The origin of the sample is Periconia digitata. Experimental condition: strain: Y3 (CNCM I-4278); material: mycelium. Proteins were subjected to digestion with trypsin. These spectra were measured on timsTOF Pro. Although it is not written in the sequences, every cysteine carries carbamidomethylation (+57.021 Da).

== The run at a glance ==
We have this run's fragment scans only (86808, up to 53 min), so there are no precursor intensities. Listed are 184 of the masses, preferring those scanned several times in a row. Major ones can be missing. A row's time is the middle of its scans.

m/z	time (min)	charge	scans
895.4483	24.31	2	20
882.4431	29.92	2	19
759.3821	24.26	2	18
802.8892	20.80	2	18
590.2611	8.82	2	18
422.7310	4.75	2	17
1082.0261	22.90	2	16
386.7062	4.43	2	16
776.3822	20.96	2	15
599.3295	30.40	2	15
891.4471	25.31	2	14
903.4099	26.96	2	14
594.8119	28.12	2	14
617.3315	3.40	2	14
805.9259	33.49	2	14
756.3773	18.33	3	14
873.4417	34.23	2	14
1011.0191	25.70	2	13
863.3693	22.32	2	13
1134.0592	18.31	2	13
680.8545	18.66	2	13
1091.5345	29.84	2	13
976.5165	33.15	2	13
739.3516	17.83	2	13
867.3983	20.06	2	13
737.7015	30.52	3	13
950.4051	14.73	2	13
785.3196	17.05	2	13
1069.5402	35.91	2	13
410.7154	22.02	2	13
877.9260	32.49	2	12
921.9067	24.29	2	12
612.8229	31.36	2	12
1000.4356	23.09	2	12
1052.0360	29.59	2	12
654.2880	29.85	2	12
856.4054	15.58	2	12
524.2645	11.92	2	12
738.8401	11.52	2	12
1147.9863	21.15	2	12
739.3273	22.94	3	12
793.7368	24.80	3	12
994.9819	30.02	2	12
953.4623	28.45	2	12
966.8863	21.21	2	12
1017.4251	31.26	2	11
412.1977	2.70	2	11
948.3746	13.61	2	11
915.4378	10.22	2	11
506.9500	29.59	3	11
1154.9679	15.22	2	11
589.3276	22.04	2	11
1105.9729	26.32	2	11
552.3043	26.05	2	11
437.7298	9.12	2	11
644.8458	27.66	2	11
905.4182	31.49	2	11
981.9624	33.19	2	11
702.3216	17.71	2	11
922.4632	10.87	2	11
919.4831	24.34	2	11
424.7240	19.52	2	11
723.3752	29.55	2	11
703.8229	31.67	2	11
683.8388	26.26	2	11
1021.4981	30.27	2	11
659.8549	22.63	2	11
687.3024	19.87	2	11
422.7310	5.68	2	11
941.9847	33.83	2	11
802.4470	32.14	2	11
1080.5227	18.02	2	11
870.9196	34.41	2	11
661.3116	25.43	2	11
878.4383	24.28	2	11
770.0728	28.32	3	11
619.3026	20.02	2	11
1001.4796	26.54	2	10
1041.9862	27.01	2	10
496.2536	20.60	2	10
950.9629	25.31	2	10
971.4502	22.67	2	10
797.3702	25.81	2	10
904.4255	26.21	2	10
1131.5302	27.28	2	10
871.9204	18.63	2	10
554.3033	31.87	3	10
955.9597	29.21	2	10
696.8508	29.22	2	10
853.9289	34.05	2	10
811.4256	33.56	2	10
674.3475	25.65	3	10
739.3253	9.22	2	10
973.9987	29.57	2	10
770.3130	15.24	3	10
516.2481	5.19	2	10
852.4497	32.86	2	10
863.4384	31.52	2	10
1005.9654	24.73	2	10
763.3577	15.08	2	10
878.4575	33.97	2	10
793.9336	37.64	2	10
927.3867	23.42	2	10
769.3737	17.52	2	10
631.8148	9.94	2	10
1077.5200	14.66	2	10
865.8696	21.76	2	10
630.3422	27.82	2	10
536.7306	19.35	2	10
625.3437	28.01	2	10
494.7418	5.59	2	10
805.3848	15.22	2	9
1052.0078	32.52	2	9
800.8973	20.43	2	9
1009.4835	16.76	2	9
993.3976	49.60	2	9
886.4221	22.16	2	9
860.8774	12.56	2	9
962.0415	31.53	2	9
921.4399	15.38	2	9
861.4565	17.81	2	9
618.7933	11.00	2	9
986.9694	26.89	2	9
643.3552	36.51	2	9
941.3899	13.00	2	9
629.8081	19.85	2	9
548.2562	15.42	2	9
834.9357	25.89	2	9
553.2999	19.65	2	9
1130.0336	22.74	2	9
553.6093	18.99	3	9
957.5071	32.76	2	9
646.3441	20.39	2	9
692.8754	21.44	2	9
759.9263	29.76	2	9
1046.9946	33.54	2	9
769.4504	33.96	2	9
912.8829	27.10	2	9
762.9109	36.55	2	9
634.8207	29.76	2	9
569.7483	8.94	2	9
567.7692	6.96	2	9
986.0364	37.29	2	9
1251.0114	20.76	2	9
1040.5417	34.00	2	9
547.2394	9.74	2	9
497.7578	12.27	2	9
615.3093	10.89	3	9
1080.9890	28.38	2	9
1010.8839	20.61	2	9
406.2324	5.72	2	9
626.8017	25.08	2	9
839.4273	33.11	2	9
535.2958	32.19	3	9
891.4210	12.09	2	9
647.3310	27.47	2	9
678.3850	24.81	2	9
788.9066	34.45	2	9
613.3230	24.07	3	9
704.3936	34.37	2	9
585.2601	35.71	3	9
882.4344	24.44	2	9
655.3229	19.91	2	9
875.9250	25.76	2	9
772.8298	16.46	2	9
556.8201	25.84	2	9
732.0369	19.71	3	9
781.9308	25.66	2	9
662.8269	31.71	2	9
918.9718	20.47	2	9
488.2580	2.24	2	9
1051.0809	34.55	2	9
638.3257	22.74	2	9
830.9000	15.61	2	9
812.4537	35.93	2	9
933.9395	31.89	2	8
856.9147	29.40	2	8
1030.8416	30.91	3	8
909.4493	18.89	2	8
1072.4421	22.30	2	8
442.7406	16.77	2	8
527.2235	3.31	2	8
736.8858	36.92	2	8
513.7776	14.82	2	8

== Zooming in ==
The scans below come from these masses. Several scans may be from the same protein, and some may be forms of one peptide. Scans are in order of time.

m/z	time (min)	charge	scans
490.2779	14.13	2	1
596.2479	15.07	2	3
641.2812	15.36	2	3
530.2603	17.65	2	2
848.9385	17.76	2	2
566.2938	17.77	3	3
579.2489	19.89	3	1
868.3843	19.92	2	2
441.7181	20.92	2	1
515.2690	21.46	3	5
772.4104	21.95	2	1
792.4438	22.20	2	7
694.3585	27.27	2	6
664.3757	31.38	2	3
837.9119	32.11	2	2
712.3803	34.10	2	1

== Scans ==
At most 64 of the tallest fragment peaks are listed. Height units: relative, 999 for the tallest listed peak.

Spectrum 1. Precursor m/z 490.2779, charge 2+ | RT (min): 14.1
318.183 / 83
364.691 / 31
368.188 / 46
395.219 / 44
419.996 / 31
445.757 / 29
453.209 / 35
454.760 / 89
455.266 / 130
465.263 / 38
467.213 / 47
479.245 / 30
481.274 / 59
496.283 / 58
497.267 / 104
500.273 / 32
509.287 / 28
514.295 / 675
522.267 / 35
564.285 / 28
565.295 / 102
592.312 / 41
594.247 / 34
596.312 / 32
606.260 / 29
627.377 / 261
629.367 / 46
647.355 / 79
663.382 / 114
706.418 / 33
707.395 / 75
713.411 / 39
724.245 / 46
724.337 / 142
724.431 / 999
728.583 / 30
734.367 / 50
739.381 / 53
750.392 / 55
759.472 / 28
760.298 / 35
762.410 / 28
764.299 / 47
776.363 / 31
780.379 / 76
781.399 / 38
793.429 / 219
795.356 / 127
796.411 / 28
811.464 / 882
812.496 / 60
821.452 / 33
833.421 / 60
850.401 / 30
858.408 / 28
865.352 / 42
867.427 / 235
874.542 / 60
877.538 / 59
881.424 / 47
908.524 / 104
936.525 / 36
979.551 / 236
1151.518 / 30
First choice: APSPLPVNGK
Match confidence: 99%
Protein: HMG box domain-containing protein (PDIGIT_LOCUS12421, A0A9W4UPV2)
Labelled peaks:
368.188	internal-PVNG
445.757	y9-18^2+
454.760	y9^2+
481.274	prec-18^2+
497.267	y5-17
514.295	y5
627.377	y6
707.395	y7-17
724.431	y7
811.464	y8
908.524	y9
979.551	prec

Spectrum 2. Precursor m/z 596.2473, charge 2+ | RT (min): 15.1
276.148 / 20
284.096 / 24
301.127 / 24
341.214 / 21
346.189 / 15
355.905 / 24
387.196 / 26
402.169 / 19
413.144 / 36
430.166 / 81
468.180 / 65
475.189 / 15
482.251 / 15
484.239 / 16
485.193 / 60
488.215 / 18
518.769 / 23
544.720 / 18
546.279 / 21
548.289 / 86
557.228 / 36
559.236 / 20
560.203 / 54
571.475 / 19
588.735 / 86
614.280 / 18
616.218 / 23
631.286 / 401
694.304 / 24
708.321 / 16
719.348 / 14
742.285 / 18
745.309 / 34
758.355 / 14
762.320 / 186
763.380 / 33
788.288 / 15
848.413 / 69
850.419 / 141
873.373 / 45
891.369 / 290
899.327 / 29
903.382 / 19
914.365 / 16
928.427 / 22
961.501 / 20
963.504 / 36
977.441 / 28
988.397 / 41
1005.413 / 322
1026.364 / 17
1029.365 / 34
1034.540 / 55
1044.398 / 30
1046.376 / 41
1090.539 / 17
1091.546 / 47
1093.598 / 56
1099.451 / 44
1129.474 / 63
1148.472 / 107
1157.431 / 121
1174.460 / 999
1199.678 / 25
First choice: WNEMPEEEK
Match confidence: 80%
Protein: HMG box domain-containing protein (PDIGIT_LOCUS12421, A0A9W4UPV2), if the peptide is right
Labelled peaks:
276.148	y2
284.096	b2-17
301.127	b2
402.169	a3
413.144	b3-17
430.166	b3
631.286	y5
745.309	y6-17
762.320	y6
891.369	y7
899.327	b7-17
988.397	y8-17
1005.413	y8

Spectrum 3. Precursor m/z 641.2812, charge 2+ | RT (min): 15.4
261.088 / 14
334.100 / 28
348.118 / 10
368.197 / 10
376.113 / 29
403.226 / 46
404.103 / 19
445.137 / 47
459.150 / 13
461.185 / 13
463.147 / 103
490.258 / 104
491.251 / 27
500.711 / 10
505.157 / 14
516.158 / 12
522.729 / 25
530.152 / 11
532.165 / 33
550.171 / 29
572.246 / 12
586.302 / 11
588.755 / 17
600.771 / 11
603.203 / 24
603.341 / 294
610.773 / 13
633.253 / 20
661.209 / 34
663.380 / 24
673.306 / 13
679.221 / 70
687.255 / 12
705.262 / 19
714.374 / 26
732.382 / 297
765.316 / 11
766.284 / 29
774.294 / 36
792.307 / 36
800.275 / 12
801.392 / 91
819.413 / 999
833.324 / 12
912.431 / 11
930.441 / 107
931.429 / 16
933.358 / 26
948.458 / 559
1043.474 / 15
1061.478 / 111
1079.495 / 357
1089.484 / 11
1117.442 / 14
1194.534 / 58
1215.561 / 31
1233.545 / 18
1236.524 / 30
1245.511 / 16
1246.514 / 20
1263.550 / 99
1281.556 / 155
First choice: SDMESELSAGQK
Match confidence: 99%
Protein: HMG box domain-containing protein (PDIGIT_LOCUS12421, A0A9W4UPV2)
Labelled peaks:
261.088	internal-ME
334.100	b3
348.118	internal-MES
376.113	internal-DME
403.226	y4
445.137	b4-18
463.147	b4
490.258	y5
532.165	b5-18
550.171	b5
588.755	y11-18^2+
603.341	y6
661.209	b6-18
679.221	b6
714.374	y7-18
732.382	y7
774.294	b7-18
792.307	b7
801.392	y8-18
819.413	y8
930.441	y9-18
931.429	y9-17
948.458	y9
1061.478	y10-18
1079.495	y10
1117.442	b11-18
1194.534	y11
1281.556	prec

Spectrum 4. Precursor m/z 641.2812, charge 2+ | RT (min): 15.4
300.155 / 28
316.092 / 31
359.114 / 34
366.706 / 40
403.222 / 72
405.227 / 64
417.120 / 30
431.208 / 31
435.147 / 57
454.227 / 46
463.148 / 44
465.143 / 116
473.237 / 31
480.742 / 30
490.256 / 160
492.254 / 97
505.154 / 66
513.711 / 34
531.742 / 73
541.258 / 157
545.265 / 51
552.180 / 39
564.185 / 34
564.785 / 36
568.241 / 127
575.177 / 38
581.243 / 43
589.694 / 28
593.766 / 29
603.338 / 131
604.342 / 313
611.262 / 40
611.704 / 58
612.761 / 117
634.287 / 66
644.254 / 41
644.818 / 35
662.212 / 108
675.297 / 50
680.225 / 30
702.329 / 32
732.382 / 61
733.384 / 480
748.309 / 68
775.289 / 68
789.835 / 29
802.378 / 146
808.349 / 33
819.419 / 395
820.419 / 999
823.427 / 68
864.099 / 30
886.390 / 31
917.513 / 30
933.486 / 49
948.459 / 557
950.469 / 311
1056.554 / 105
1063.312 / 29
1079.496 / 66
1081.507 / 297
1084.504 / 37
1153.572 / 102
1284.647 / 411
Same precursor as scan 3 and at about the same time. Shared peaks include that scan's b4, y4, y5, y6, y7, y8, y9 and y10.
First choice: SDMESELSAGQK
Match confidence: 99%
Protein: HMG box domain-containing protein (PDIGIT_LOCUS12421, A0A9W4UPV2)
Labelled peaks:
316.092	b3-18
403.222	y4
463.148	b4
473.237	y5-17
490.256	y5
531.742	y10-17^2+
603.338	y6
732.382	y7
802.378	y8-17
819.419	y8
948.459	y9
1079.496	y10

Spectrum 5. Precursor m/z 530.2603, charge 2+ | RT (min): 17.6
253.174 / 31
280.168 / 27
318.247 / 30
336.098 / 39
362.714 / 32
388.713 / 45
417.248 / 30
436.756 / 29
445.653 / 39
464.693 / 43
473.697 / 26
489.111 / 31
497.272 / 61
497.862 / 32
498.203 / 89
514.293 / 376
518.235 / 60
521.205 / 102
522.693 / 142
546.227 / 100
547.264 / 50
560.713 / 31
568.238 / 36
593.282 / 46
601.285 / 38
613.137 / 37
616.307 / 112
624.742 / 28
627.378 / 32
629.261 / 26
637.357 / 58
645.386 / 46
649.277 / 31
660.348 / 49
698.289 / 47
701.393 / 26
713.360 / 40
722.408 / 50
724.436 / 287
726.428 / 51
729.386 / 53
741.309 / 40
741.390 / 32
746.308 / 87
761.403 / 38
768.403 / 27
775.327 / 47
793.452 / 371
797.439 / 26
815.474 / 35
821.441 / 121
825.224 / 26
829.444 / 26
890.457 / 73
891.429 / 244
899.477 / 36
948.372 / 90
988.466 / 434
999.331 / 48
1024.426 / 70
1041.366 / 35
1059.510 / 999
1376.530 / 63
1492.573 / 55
Compared with scan 1, the neutral mass is about 79.96 Da heavier. Recurring here: that scan's y5, y6 and y7. Shifted by that mass: that scan's y8 to 891.429.
First choice: APS(+79.97)PLPVNGK
Match confidence: 99%
Protein: HMG box domain-containing protein (PDIGIT_LOCUS12421, A0A9W4UPV2)
Labelled peaks:
336.098	b3
362.714	y7^2+
417.248	y4
497.272	y5-17
514.293	y5
518.235	a5
546.227	b5
627.378	y6
724.436	y7
793.452	y8-98
891.429	y8
988.466	y9
1059.510	prec

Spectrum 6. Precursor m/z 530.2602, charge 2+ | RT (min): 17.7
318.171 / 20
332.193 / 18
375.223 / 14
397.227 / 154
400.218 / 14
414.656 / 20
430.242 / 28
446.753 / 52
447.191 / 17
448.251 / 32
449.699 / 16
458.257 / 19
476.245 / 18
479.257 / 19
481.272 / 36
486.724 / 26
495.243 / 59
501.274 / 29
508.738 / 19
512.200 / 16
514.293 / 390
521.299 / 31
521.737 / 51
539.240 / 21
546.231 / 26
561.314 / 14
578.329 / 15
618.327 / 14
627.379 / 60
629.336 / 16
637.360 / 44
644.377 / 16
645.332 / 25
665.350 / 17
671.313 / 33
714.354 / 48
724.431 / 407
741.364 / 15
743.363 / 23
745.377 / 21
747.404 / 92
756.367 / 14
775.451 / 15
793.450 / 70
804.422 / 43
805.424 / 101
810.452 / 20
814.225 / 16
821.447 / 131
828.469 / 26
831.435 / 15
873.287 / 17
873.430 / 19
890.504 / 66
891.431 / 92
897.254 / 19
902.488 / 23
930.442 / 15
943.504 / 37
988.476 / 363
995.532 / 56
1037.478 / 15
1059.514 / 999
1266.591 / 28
Same precursor as scan 5 and at about the same time. The peaks in common include that scan's b5, y5, y6, y7, y8 and y9.
First choice: APS(+79.97)PLPVNGK
Match confidence: 99%
Protein: HMG box domain-containing protein (PDIGIT_LOCUS12421, A0A9W4UPV2)
Labelled peaks:
318.171	y3
397.227	y8-98^2+
400.218	y4-17
448.251	b5-98
481.272	prec-98^2+
514.293	y5
546.231	b5
578.329	internal-PLPVNG
627.379	y6
644.377	b7-98
671.313	internal-PS(+79.97)PLPV
724.431	y7
793.450	y8-98
873.430	y8-18
890.504	y9-98
891.431	y8
988.476	y9
1059.514	prec

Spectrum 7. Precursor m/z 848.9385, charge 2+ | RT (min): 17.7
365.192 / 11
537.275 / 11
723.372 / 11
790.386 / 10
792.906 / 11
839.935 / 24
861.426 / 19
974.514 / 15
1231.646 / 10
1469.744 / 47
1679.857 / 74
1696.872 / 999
First choice: INHTASVLAGESGALEK
Match confidence: 90%
Protein: HMG box domain-containing protein (PDIGIT_LOCUS12421, A0A9W4UPV2)
Labelled peaks:
365.192	b3
537.275	b5
723.372	b7
790.386	y8
839.935	prec-18^2+
861.426	y9
974.514	y10
1231.646	y13
1469.744	y15
1696.872	prec

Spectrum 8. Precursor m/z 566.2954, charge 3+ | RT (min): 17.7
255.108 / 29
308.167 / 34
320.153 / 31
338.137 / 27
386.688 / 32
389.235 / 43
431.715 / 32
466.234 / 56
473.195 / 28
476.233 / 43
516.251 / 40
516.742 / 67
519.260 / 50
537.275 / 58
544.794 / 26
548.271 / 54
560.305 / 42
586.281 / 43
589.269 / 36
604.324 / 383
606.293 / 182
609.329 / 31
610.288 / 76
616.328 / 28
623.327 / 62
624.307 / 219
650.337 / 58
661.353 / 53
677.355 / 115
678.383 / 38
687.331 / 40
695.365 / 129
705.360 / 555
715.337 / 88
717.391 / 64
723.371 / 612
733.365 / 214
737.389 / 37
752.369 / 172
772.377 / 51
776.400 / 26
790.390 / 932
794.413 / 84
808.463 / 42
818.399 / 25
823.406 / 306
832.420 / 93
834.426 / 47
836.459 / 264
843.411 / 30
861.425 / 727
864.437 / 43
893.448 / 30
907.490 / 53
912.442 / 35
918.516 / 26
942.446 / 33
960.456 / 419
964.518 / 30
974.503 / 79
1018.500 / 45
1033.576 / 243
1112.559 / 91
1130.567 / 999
Same neutral mass as scan 7, in a different charge state and at about the same time. Shared peaks include that scan's b5, b7, y8, y9 and y10.
First choice: INHTASVLAGESGALEK
Match confidence: 99%
Protein: HMG box domain-containing protein (PDIGIT_LOCUS12421, A0A9W4UPV2)
Labelled peaks:
386.688	y8-18^2+
389.235	y3
466.234	b4
519.260	b5-18
537.275	b5
604.324	y6
606.293	b6-18
616.328	y13^2+
624.307	b6
705.360	b7-18
723.371	b7
733.365	y7
772.377	y8-18
790.390	y8
808.463	a8
836.459	b8
843.411	y9-18
861.425	y9
907.490	b9
964.518	b10
974.503	y10

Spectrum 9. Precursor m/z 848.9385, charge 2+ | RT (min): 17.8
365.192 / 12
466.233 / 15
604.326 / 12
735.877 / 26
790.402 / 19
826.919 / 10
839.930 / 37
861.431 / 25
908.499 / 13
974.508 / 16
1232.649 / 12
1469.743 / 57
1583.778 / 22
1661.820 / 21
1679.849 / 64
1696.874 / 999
Same precursor as scan 7 and at about the same time. The peaks in common include that scan's b3, y8, y9, y10 and y15.
First choice: INHTASVLAGESGALEK
Match confidence: 99%
Protein: HMG box domain-containing protein (PDIGIT_LOCUS12421, A0A9W4UPV2)
Labelled peaks:
365.192	b3
466.233	b4
604.326	y6
790.402	y8
839.930	prec-18^2+
861.431	y9
974.508	y10
1469.743	y15
1583.778	y16
1696.874	prec

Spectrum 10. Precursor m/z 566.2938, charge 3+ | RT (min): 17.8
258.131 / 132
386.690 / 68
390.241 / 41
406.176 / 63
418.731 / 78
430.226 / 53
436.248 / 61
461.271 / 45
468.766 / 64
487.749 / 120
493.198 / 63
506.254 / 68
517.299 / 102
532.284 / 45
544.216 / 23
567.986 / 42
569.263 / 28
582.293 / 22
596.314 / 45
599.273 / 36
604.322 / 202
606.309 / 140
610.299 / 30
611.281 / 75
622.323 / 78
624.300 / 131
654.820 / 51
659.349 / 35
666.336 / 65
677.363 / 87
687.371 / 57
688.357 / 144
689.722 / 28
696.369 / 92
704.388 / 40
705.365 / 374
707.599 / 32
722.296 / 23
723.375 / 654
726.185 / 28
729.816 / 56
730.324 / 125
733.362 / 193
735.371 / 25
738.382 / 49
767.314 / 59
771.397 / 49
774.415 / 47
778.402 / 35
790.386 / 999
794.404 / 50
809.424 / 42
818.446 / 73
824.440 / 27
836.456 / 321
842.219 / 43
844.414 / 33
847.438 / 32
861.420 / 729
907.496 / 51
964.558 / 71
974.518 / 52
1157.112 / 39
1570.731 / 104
The same neutral mass as scan 7, at another charge and at about the same time. Recurring here: that scan's b7, y8, y9 and y10.
First choice: INHTASVLAGESGALEK
Match confidence: 99%
Protein: HMG box domain-containing protein (PDIGIT_LOCUS12421, A0A9W4UPV2)
Labelled peaks:
386.690	y8-18^2+
418.731	b8^2+
487.749	y10^2+
517.299	y5
582.293	b12-17^2+
604.322	y6
606.309	b6-18
610.299	b13-18^2+
624.300	b6
654.820	b14^2+
705.365	b7-18
723.375	b7
733.362	y7
735.371	y15^2+
790.386	y8
818.446	b8-18
836.456	b8
844.414	y9-17
861.420	y9
907.496	b9
974.518	y10

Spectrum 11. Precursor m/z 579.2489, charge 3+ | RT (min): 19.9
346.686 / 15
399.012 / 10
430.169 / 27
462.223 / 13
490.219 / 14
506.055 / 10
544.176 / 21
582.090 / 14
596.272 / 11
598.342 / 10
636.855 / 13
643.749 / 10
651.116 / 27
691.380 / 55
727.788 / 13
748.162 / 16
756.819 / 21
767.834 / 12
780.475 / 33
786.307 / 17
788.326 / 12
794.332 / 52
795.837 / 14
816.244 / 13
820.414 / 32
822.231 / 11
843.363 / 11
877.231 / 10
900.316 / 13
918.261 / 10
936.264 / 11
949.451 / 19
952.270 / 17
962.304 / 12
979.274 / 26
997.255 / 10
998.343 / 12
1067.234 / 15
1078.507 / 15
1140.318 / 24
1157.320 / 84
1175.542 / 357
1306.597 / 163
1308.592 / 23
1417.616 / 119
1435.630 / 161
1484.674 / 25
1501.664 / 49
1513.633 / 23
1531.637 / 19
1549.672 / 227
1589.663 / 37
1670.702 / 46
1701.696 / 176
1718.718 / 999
First choice: WNEMPEEEKETWK
Match confidence: 99%
Protein: HMG box domain-containing protein (PDIGIT_LOCUS12421, A0A9W4UPV2)
Labelled peaks:
430.169	b3
544.176	b4-17
691.380	y5
786.307	b12-18^2+
820.414	y6
949.451	y7
1078.507	y8
1175.542	y9
1306.597	y10
1417.616	y11-18
1435.630	y11
1531.637	y12-18
1549.672	y12
1589.663	b12

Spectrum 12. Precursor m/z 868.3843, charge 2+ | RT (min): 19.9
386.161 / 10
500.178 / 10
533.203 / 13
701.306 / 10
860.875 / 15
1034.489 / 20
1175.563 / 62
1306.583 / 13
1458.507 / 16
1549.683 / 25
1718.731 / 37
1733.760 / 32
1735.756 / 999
The same neutral mass as scan 11, in a different charge state and at about the same time. Shared peaks include scan 11's y9, y10 and y12.
First choice: WNEMPEEEKETWK
Match confidence: 90%
Protein: HMG box domain-containing protein (PDIGIT_LOCUS12421, A0A9W4UPV2)
Labelled peaks:
1175.563	y9
1306.583	y10
1549.683	y12
1735.756	prec

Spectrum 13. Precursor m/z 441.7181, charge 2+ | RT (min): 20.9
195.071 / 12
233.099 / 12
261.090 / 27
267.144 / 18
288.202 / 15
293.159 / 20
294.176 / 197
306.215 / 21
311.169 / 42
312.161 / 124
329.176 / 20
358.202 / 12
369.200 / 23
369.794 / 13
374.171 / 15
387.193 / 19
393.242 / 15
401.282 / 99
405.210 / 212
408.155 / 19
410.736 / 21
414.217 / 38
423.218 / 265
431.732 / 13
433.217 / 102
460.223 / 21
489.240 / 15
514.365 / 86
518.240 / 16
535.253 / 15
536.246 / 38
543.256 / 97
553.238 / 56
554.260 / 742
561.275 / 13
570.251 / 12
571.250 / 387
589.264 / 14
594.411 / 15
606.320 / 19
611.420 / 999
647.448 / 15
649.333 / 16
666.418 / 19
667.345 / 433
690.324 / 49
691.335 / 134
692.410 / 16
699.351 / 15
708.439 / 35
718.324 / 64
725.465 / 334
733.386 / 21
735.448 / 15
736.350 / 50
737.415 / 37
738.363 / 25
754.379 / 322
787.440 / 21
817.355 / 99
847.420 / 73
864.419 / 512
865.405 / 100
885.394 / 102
First choice: QSLMEFK
Match confidence: 99%
Protein: HMG box domain-containing protein (PDIGIT_LOCUS12421, A0A9W4UPV2)
Labelled peaks:
261.090	internal-ME
294.176	y2
311.169	b3-18
312.161	b3-17
329.176	b3
374.171	internal-LME
405.210	y3-18
408.155	internal-MEF
423.218	y3
433.217	prec-17^2+
460.223	b4
536.246	y4-18
554.260	y4
571.250	b5-18
589.264	b5
649.333	y5-18
667.345	y5
718.324	b6-18
754.379	y6
Probable co-eluting peptide: GTNPLLIR (2+, m/z 442.27): y2 288.202, y3 401.282, y4 514.365, y5 611.420, y6 725.465

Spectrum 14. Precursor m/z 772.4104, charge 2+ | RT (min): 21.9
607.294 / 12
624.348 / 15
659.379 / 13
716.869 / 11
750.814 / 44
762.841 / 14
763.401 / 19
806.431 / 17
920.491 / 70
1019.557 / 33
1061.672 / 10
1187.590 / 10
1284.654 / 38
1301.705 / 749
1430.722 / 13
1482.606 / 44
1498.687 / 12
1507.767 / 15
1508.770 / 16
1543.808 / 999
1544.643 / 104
First choice: LEPNAVNFEINKR
Match confidence: 90%
Protein: HMG box domain-containing protein (PDIGIT_LOCUS12421, A0A9W4UPV2)
Labelled peaks:
659.379	y5
763.401	prec-18^2+
920.491	y7
1019.557	y8
1284.654	y11-17
1301.705	y11
1430.722	y12
1543.808	prec

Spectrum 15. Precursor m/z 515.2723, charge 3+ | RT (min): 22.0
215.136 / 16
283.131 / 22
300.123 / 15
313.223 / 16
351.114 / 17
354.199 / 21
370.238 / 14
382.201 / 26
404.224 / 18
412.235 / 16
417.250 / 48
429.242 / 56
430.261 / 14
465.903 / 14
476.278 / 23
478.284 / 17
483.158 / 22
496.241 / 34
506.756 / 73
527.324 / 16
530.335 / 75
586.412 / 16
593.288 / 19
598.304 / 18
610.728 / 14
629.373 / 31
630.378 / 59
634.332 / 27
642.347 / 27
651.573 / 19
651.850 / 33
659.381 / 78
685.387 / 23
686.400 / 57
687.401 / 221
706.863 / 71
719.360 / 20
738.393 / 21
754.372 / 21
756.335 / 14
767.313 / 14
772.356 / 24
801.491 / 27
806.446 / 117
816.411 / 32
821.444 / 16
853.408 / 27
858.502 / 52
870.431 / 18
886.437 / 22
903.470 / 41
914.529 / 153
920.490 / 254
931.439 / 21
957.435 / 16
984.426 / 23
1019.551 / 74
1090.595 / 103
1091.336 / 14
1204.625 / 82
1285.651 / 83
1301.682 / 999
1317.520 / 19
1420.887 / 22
Same neutral mass as scan 14, at another charge and at about the same time. Shared peaks include that scan's y5, y7, y8 and y11.
First choice: LEPNAVNFEINKR
Match confidence: 99%
Protein: HMG box domain-containing protein (PDIGIT_LOCUS12421, A0A9W4UPV2)
Labelled peaks:
215.136	a2
417.250	y3
530.335	y4
642.347	y5-17
659.381	y5
706.863	y12-18^2+
806.446	y6
903.470	y7-17
920.490	y7
1019.551	y8
1090.595	y9
1204.625	y10
1301.682	y11

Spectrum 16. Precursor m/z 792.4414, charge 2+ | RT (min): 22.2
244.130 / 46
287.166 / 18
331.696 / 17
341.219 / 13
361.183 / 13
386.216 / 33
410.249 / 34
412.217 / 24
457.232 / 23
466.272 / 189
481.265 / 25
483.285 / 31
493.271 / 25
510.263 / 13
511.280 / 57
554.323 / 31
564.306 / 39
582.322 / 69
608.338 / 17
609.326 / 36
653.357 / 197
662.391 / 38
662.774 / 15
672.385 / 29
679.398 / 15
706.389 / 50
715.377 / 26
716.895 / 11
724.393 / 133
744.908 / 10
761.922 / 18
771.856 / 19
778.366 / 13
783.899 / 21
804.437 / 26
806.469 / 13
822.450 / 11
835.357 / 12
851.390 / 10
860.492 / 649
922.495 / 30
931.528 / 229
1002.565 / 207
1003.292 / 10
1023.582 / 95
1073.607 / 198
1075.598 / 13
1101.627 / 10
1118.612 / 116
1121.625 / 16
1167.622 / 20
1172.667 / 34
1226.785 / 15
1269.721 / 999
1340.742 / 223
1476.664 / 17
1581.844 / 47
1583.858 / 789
First choice: TAAAPVAAAPTPVPPPR
Match confidence: 99%
Protein: HMG box domain-containing protein (PDIGIT_LOCUS12421, A0A9W4UPV2)
Labelled peaks:
244.130	b3
412.217	b5
466.272	y4
483.285	a6
493.271	b6-18
511.280	b6
554.323	a7
564.306	b7-18
582.322	b7
653.357	b8
662.391	y6
706.389	b9-18
724.393	b9
860.492	y8
922.495	b11
931.528	y9
1002.565	y10
1073.607	y11
1118.612	b13
1172.667	y12
1269.721	y13
1340.742	y14

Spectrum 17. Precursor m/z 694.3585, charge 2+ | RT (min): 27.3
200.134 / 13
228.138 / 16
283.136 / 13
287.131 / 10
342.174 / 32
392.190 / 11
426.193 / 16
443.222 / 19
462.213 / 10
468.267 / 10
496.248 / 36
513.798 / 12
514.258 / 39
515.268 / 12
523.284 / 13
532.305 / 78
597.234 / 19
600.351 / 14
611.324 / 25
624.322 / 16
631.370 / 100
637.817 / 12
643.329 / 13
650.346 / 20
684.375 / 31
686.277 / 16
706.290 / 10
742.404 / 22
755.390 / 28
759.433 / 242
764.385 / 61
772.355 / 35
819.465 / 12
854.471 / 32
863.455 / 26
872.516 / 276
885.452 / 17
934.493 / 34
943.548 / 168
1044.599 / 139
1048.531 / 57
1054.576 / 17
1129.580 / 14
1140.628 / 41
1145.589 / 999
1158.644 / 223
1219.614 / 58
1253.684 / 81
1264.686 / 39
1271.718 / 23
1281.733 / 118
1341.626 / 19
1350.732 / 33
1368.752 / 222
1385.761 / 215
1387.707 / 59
Against scan 15, this peptide measures about 156.09 Da lighter. Shifted by that mass: scan 15's y6 to 650.346 (y5 here), y7 to 764.385 (y6 here), y8 to 863.455 (y7 here), y9 to 934.493 (y8 here), y10 to 1048.531 (y9 here).
First choice: LEPNAVNFEINK
Match confidence: 99%
Protein: HMG box domain-containing protein (PDIGIT_LOCUS12421, A0A9W4UPV2)
Labelled peaks:
283.136	internal-PNA
496.248	internal-PNAVN
624.322	b6
637.817	y11^2+
650.346	y5
764.385	y6
863.455	y7
934.493	y8
1048.531	y9
1145.589	y10
1387.707	prec
Probable co-eluting peptide: NLNTAIQVSNALK (2+, m/z 693.39): b3 342.174, b4 443.222, b5 514.258, y5 532.305, y6 631.370, y7 759.433, b8 854.471, y8 872.516, y9 943.548, y10 1044.599, y11 1158.644, y12 1271.718

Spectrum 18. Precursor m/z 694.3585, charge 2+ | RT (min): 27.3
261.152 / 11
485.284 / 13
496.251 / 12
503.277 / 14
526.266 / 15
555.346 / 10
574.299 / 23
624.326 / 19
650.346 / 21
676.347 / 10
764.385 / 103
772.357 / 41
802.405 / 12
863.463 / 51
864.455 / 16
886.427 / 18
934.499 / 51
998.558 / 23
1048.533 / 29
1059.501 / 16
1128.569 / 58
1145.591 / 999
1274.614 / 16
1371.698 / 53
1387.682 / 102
The same precursor as scan 17 and at about the same time. Shared peaks include scan 17's b6, y5, y6, y7, y8, y9 and y10.
First choice: LEPNAVNFEINK
Match confidence: 99%
Protein: HMG box domain-containing protein (PDIGIT_LOCUS12421, A0A9W4UPV2)
Labelled peaks:
261.152	y2
503.277	y4
624.326	b6
650.346	y5
764.385	y6
863.463	y7
934.499	y8
1048.533	y9
1128.569	y10-17
1145.591	y10
1274.614	y11

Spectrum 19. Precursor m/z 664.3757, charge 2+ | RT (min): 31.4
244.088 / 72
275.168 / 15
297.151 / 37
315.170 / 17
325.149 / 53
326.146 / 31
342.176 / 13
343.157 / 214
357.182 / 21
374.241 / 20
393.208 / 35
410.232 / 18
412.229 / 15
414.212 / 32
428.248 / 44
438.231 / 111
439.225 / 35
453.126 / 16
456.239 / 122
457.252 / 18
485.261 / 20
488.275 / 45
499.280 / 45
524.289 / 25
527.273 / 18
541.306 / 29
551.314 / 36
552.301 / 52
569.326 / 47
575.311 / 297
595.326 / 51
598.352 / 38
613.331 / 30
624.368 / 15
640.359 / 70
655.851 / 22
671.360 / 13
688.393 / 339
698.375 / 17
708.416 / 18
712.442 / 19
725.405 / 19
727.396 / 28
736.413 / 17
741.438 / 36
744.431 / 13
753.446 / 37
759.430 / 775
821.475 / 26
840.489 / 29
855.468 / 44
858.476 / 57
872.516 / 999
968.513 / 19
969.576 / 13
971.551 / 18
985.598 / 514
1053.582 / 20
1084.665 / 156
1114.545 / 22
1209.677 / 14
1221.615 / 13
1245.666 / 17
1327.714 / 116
First choice: ENVILALSNVQK
Match confidence: 99%
Protein: HMG box domain-containing protein (PDIGIT_LOCUS12421, A0A9W4UPV2)
Labelled peaks:
244.088	b2
275.168	y2
315.170	a3
325.149	b3-18
342.176	internal-NVQ
343.157	b3
374.241	y3
428.248	y8-17^2+
438.231	b4-18
439.225	b4-17
456.239	b4
488.275	y4
551.314	b5-18
552.301	b5-17
569.326	b5
575.311	y5
640.359	b6
671.360	y6-17
688.393	y6
736.413	b7-17
753.446	b7
759.430	y7
840.489	b8
872.516	y8
985.598	y9
1053.582	b10
1084.665	y10

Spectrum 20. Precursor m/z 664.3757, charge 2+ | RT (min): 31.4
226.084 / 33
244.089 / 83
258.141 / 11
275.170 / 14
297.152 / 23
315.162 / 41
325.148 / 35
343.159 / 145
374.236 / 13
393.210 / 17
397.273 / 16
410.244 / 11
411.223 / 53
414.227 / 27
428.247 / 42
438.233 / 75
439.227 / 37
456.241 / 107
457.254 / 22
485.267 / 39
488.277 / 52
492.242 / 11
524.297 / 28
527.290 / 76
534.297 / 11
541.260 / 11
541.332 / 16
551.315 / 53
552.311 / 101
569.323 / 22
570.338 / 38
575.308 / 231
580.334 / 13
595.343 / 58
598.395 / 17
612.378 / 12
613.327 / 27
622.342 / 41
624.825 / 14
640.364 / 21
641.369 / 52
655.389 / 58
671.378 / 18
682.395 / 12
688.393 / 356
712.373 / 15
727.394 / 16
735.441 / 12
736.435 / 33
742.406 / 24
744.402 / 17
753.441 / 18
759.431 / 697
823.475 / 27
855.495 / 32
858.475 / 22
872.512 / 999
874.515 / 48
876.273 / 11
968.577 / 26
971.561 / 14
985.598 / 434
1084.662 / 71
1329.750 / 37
Same precursor as scan 19 and at about the same time. Shared peaks include scan 19's y3, y4, y5, y6, y7, y8, y9 and y10.
First choice: ENVILALSNVQK
Match confidence: 99%
Protein: HMG box domain-containing protein (PDIGIT_LOCUS12421, A0A9W4UPV2)
Labelled peaks:
226.084	b2-18
244.089	b2
258.141	y2-17
275.170	y2
315.162	a3
325.148	b3-18
343.159	b3
374.236	y3
428.247	y8-17^2+
438.233	b4-18
456.241	b4
488.277	y4
541.332	a5
551.315	b5-18
569.323	b5
575.308	y5
622.342	b6-18
640.364	b6
688.393	y6
735.441	b7-18
742.406	y7-17
753.441	b7
759.431	y7
855.495	y8-17
872.512	y8
968.577	y9-17
985.598	y9
1084.662	y10

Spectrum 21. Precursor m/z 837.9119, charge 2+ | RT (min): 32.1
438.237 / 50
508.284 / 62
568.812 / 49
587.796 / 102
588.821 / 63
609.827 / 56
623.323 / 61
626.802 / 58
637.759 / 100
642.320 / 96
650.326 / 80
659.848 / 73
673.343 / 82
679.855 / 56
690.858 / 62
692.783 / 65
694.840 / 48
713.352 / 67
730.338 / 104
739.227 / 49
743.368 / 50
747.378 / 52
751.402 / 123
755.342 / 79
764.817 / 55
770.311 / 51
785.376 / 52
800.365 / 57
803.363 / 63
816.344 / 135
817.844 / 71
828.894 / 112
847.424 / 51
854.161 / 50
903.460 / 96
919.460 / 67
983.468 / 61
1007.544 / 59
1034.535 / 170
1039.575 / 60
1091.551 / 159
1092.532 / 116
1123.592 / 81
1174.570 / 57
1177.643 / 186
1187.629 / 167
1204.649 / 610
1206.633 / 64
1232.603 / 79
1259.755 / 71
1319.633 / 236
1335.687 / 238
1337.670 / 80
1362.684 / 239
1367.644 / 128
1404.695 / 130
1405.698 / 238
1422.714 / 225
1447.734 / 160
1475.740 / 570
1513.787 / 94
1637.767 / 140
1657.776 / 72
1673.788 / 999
First choice: GLTHVQNGLNGLMSAY
Match confidence: 99%
Protein: HMG box domain-containing protein (PDIGIT_LOCUS12421, A0A9W4UPV2)
Labelled peaks:
508.284	b5
747.378	b15^2+
755.342	y7
903.460	b9-17
1034.535	b10
1091.551	b11
1187.629	b12-17
1204.649	b12
1335.687	b13
1404.695	b14-18
1405.698	b14-17
1422.714	b14
1475.740	b15-18

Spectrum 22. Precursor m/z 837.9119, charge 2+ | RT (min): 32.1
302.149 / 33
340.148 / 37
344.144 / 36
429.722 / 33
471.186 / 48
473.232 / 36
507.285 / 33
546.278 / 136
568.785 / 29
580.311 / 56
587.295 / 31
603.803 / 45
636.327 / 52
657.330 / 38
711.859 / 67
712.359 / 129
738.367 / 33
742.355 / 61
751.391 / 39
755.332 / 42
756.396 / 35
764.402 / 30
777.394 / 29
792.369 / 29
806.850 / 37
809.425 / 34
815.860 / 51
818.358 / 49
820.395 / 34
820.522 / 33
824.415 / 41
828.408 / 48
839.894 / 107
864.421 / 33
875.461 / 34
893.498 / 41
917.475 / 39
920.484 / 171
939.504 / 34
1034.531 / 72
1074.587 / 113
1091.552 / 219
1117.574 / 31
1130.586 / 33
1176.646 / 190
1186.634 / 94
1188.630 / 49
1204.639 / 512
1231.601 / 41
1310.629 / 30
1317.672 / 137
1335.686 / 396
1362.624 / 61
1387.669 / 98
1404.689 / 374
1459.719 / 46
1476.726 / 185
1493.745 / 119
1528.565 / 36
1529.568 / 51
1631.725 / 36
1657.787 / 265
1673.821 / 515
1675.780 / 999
The same precursor as scan 21 and at about the same time. Shared peaks include scan 21's b10, b11, b12, b13 and y7.
First choice: GLTHVQNGLNGLMSAY
Match confidence: 90%
Protein: HMG box domain-containing protein (PDIGIT_LOCUS12421, A0A9W4UPV2)
Labelled peaks:
302.149	internal-GLM
340.148	y3
471.186	y4
546.278	b11^2+
711.859	b14^2+
738.367	b15-18^2+
755.332	y7
920.484	b9
1034.531	b10
1091.552	b11
1176.646	a12
1186.634	b12-18
1204.639	b12
1317.672	b13-18
1335.686	b13
1404.689	b14-18
1476.726	b15-17
1493.745	b15

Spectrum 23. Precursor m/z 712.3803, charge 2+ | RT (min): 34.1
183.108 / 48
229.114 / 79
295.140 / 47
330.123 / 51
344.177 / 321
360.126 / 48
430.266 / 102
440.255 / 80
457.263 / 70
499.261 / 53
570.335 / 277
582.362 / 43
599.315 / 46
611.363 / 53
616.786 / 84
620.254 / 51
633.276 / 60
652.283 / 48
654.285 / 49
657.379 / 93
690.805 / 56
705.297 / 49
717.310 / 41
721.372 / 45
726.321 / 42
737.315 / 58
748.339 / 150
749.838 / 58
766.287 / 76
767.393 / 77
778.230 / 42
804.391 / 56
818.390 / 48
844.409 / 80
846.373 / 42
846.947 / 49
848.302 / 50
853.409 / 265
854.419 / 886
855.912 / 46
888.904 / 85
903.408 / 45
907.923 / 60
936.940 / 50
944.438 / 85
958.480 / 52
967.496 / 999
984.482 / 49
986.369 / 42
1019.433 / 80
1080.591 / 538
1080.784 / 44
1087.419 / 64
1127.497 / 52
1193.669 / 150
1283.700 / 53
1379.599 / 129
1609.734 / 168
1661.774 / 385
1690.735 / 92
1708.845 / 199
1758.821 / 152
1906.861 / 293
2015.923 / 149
First choice: TELLISLEQYSK
Match confidence: 90%
Protein: HMG box domain-containing protein (PDIGIT_LOCUS12421, A0A9W4UPV2)
Labelled peaks:
344.177	b3
457.263	b4
570.335	b5
657.379	b6
767.393	y6
854.419	y7
967.496	y8
1080.591	y9
1193.669	y10

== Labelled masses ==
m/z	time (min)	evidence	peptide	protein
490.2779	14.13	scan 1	APSPLPVNGK	HMG box domain-containing protein (A0A9W4UPV2)
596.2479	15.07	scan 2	WNEMPEEEK (uncertain)	HMG box domain-containing protein (A0A9W4UPV2), if the peptide is right
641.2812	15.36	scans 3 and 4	SDMESELSAGQK	HMG box domain-containing protein (A0A9W4UPV2)
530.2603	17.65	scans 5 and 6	APS(+79.97)PLPVNGK	HMG box domain-containing protein (A0A9W4UPV2)
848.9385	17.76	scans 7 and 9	INHTASVLAGESGALEK	HMG box domain-containing protein (A0A9W4UPV2)
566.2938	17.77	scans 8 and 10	INHTASVLAGESGALEK	HMG box domain-containing protein (A0A9W4UPV2)
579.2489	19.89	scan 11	WNEMPEEEKETWK	HMG box domain-containing protein (A0A9W4UPV2)
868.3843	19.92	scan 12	WNEMPEEEKETWK	HMG box domain-containing protein (A0A9W4UPV2)
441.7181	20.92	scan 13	QSLMEFK	HMG box domain-containing protein (A0A9W4UPV2)
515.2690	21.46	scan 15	LEPNAVNFEINKR	HMG box domain-containing protein (A0A9W4UPV2)
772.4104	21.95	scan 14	LEPNAVNFEINKR	HMG box domain-containing protein (A0A9W4UPV2)
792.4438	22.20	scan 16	TAAAPVAAAPTPVPPPR	HMG box domain-containing protein (A0A9W4UPV2)
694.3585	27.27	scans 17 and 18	LEPNAVNFEINK	HMG box domain-containing protein (A0A9W4UPV2)
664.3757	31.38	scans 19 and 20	ENVILALSNVQK	HMG box domain-containing protein (A0A9W4UPV2)
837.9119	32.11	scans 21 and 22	GLTHVQNGLNGLMSAY	HMG box domain-containing protein (A0A9W4UPV2)
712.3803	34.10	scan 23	TELLISLEQYSK	HMG box domain-containing protein (A0A9W4UPV2)

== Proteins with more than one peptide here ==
- Scans 1, 3, 4, 5, 6, 7, 8, 9, 10, 11, 12, 13, 14, 15, 16, 17, 18, 19, 20, 21, 22 and 23: 11 peptides of HMG box domain-containing protein (PDIGIT_LOCUS12421, A0A9W4UPV2). These scans cover residues 17-28, 31-75, 161-198, 203-209, 265-274 and 284-300 of its 369 residues. Scan 2 may belong here too.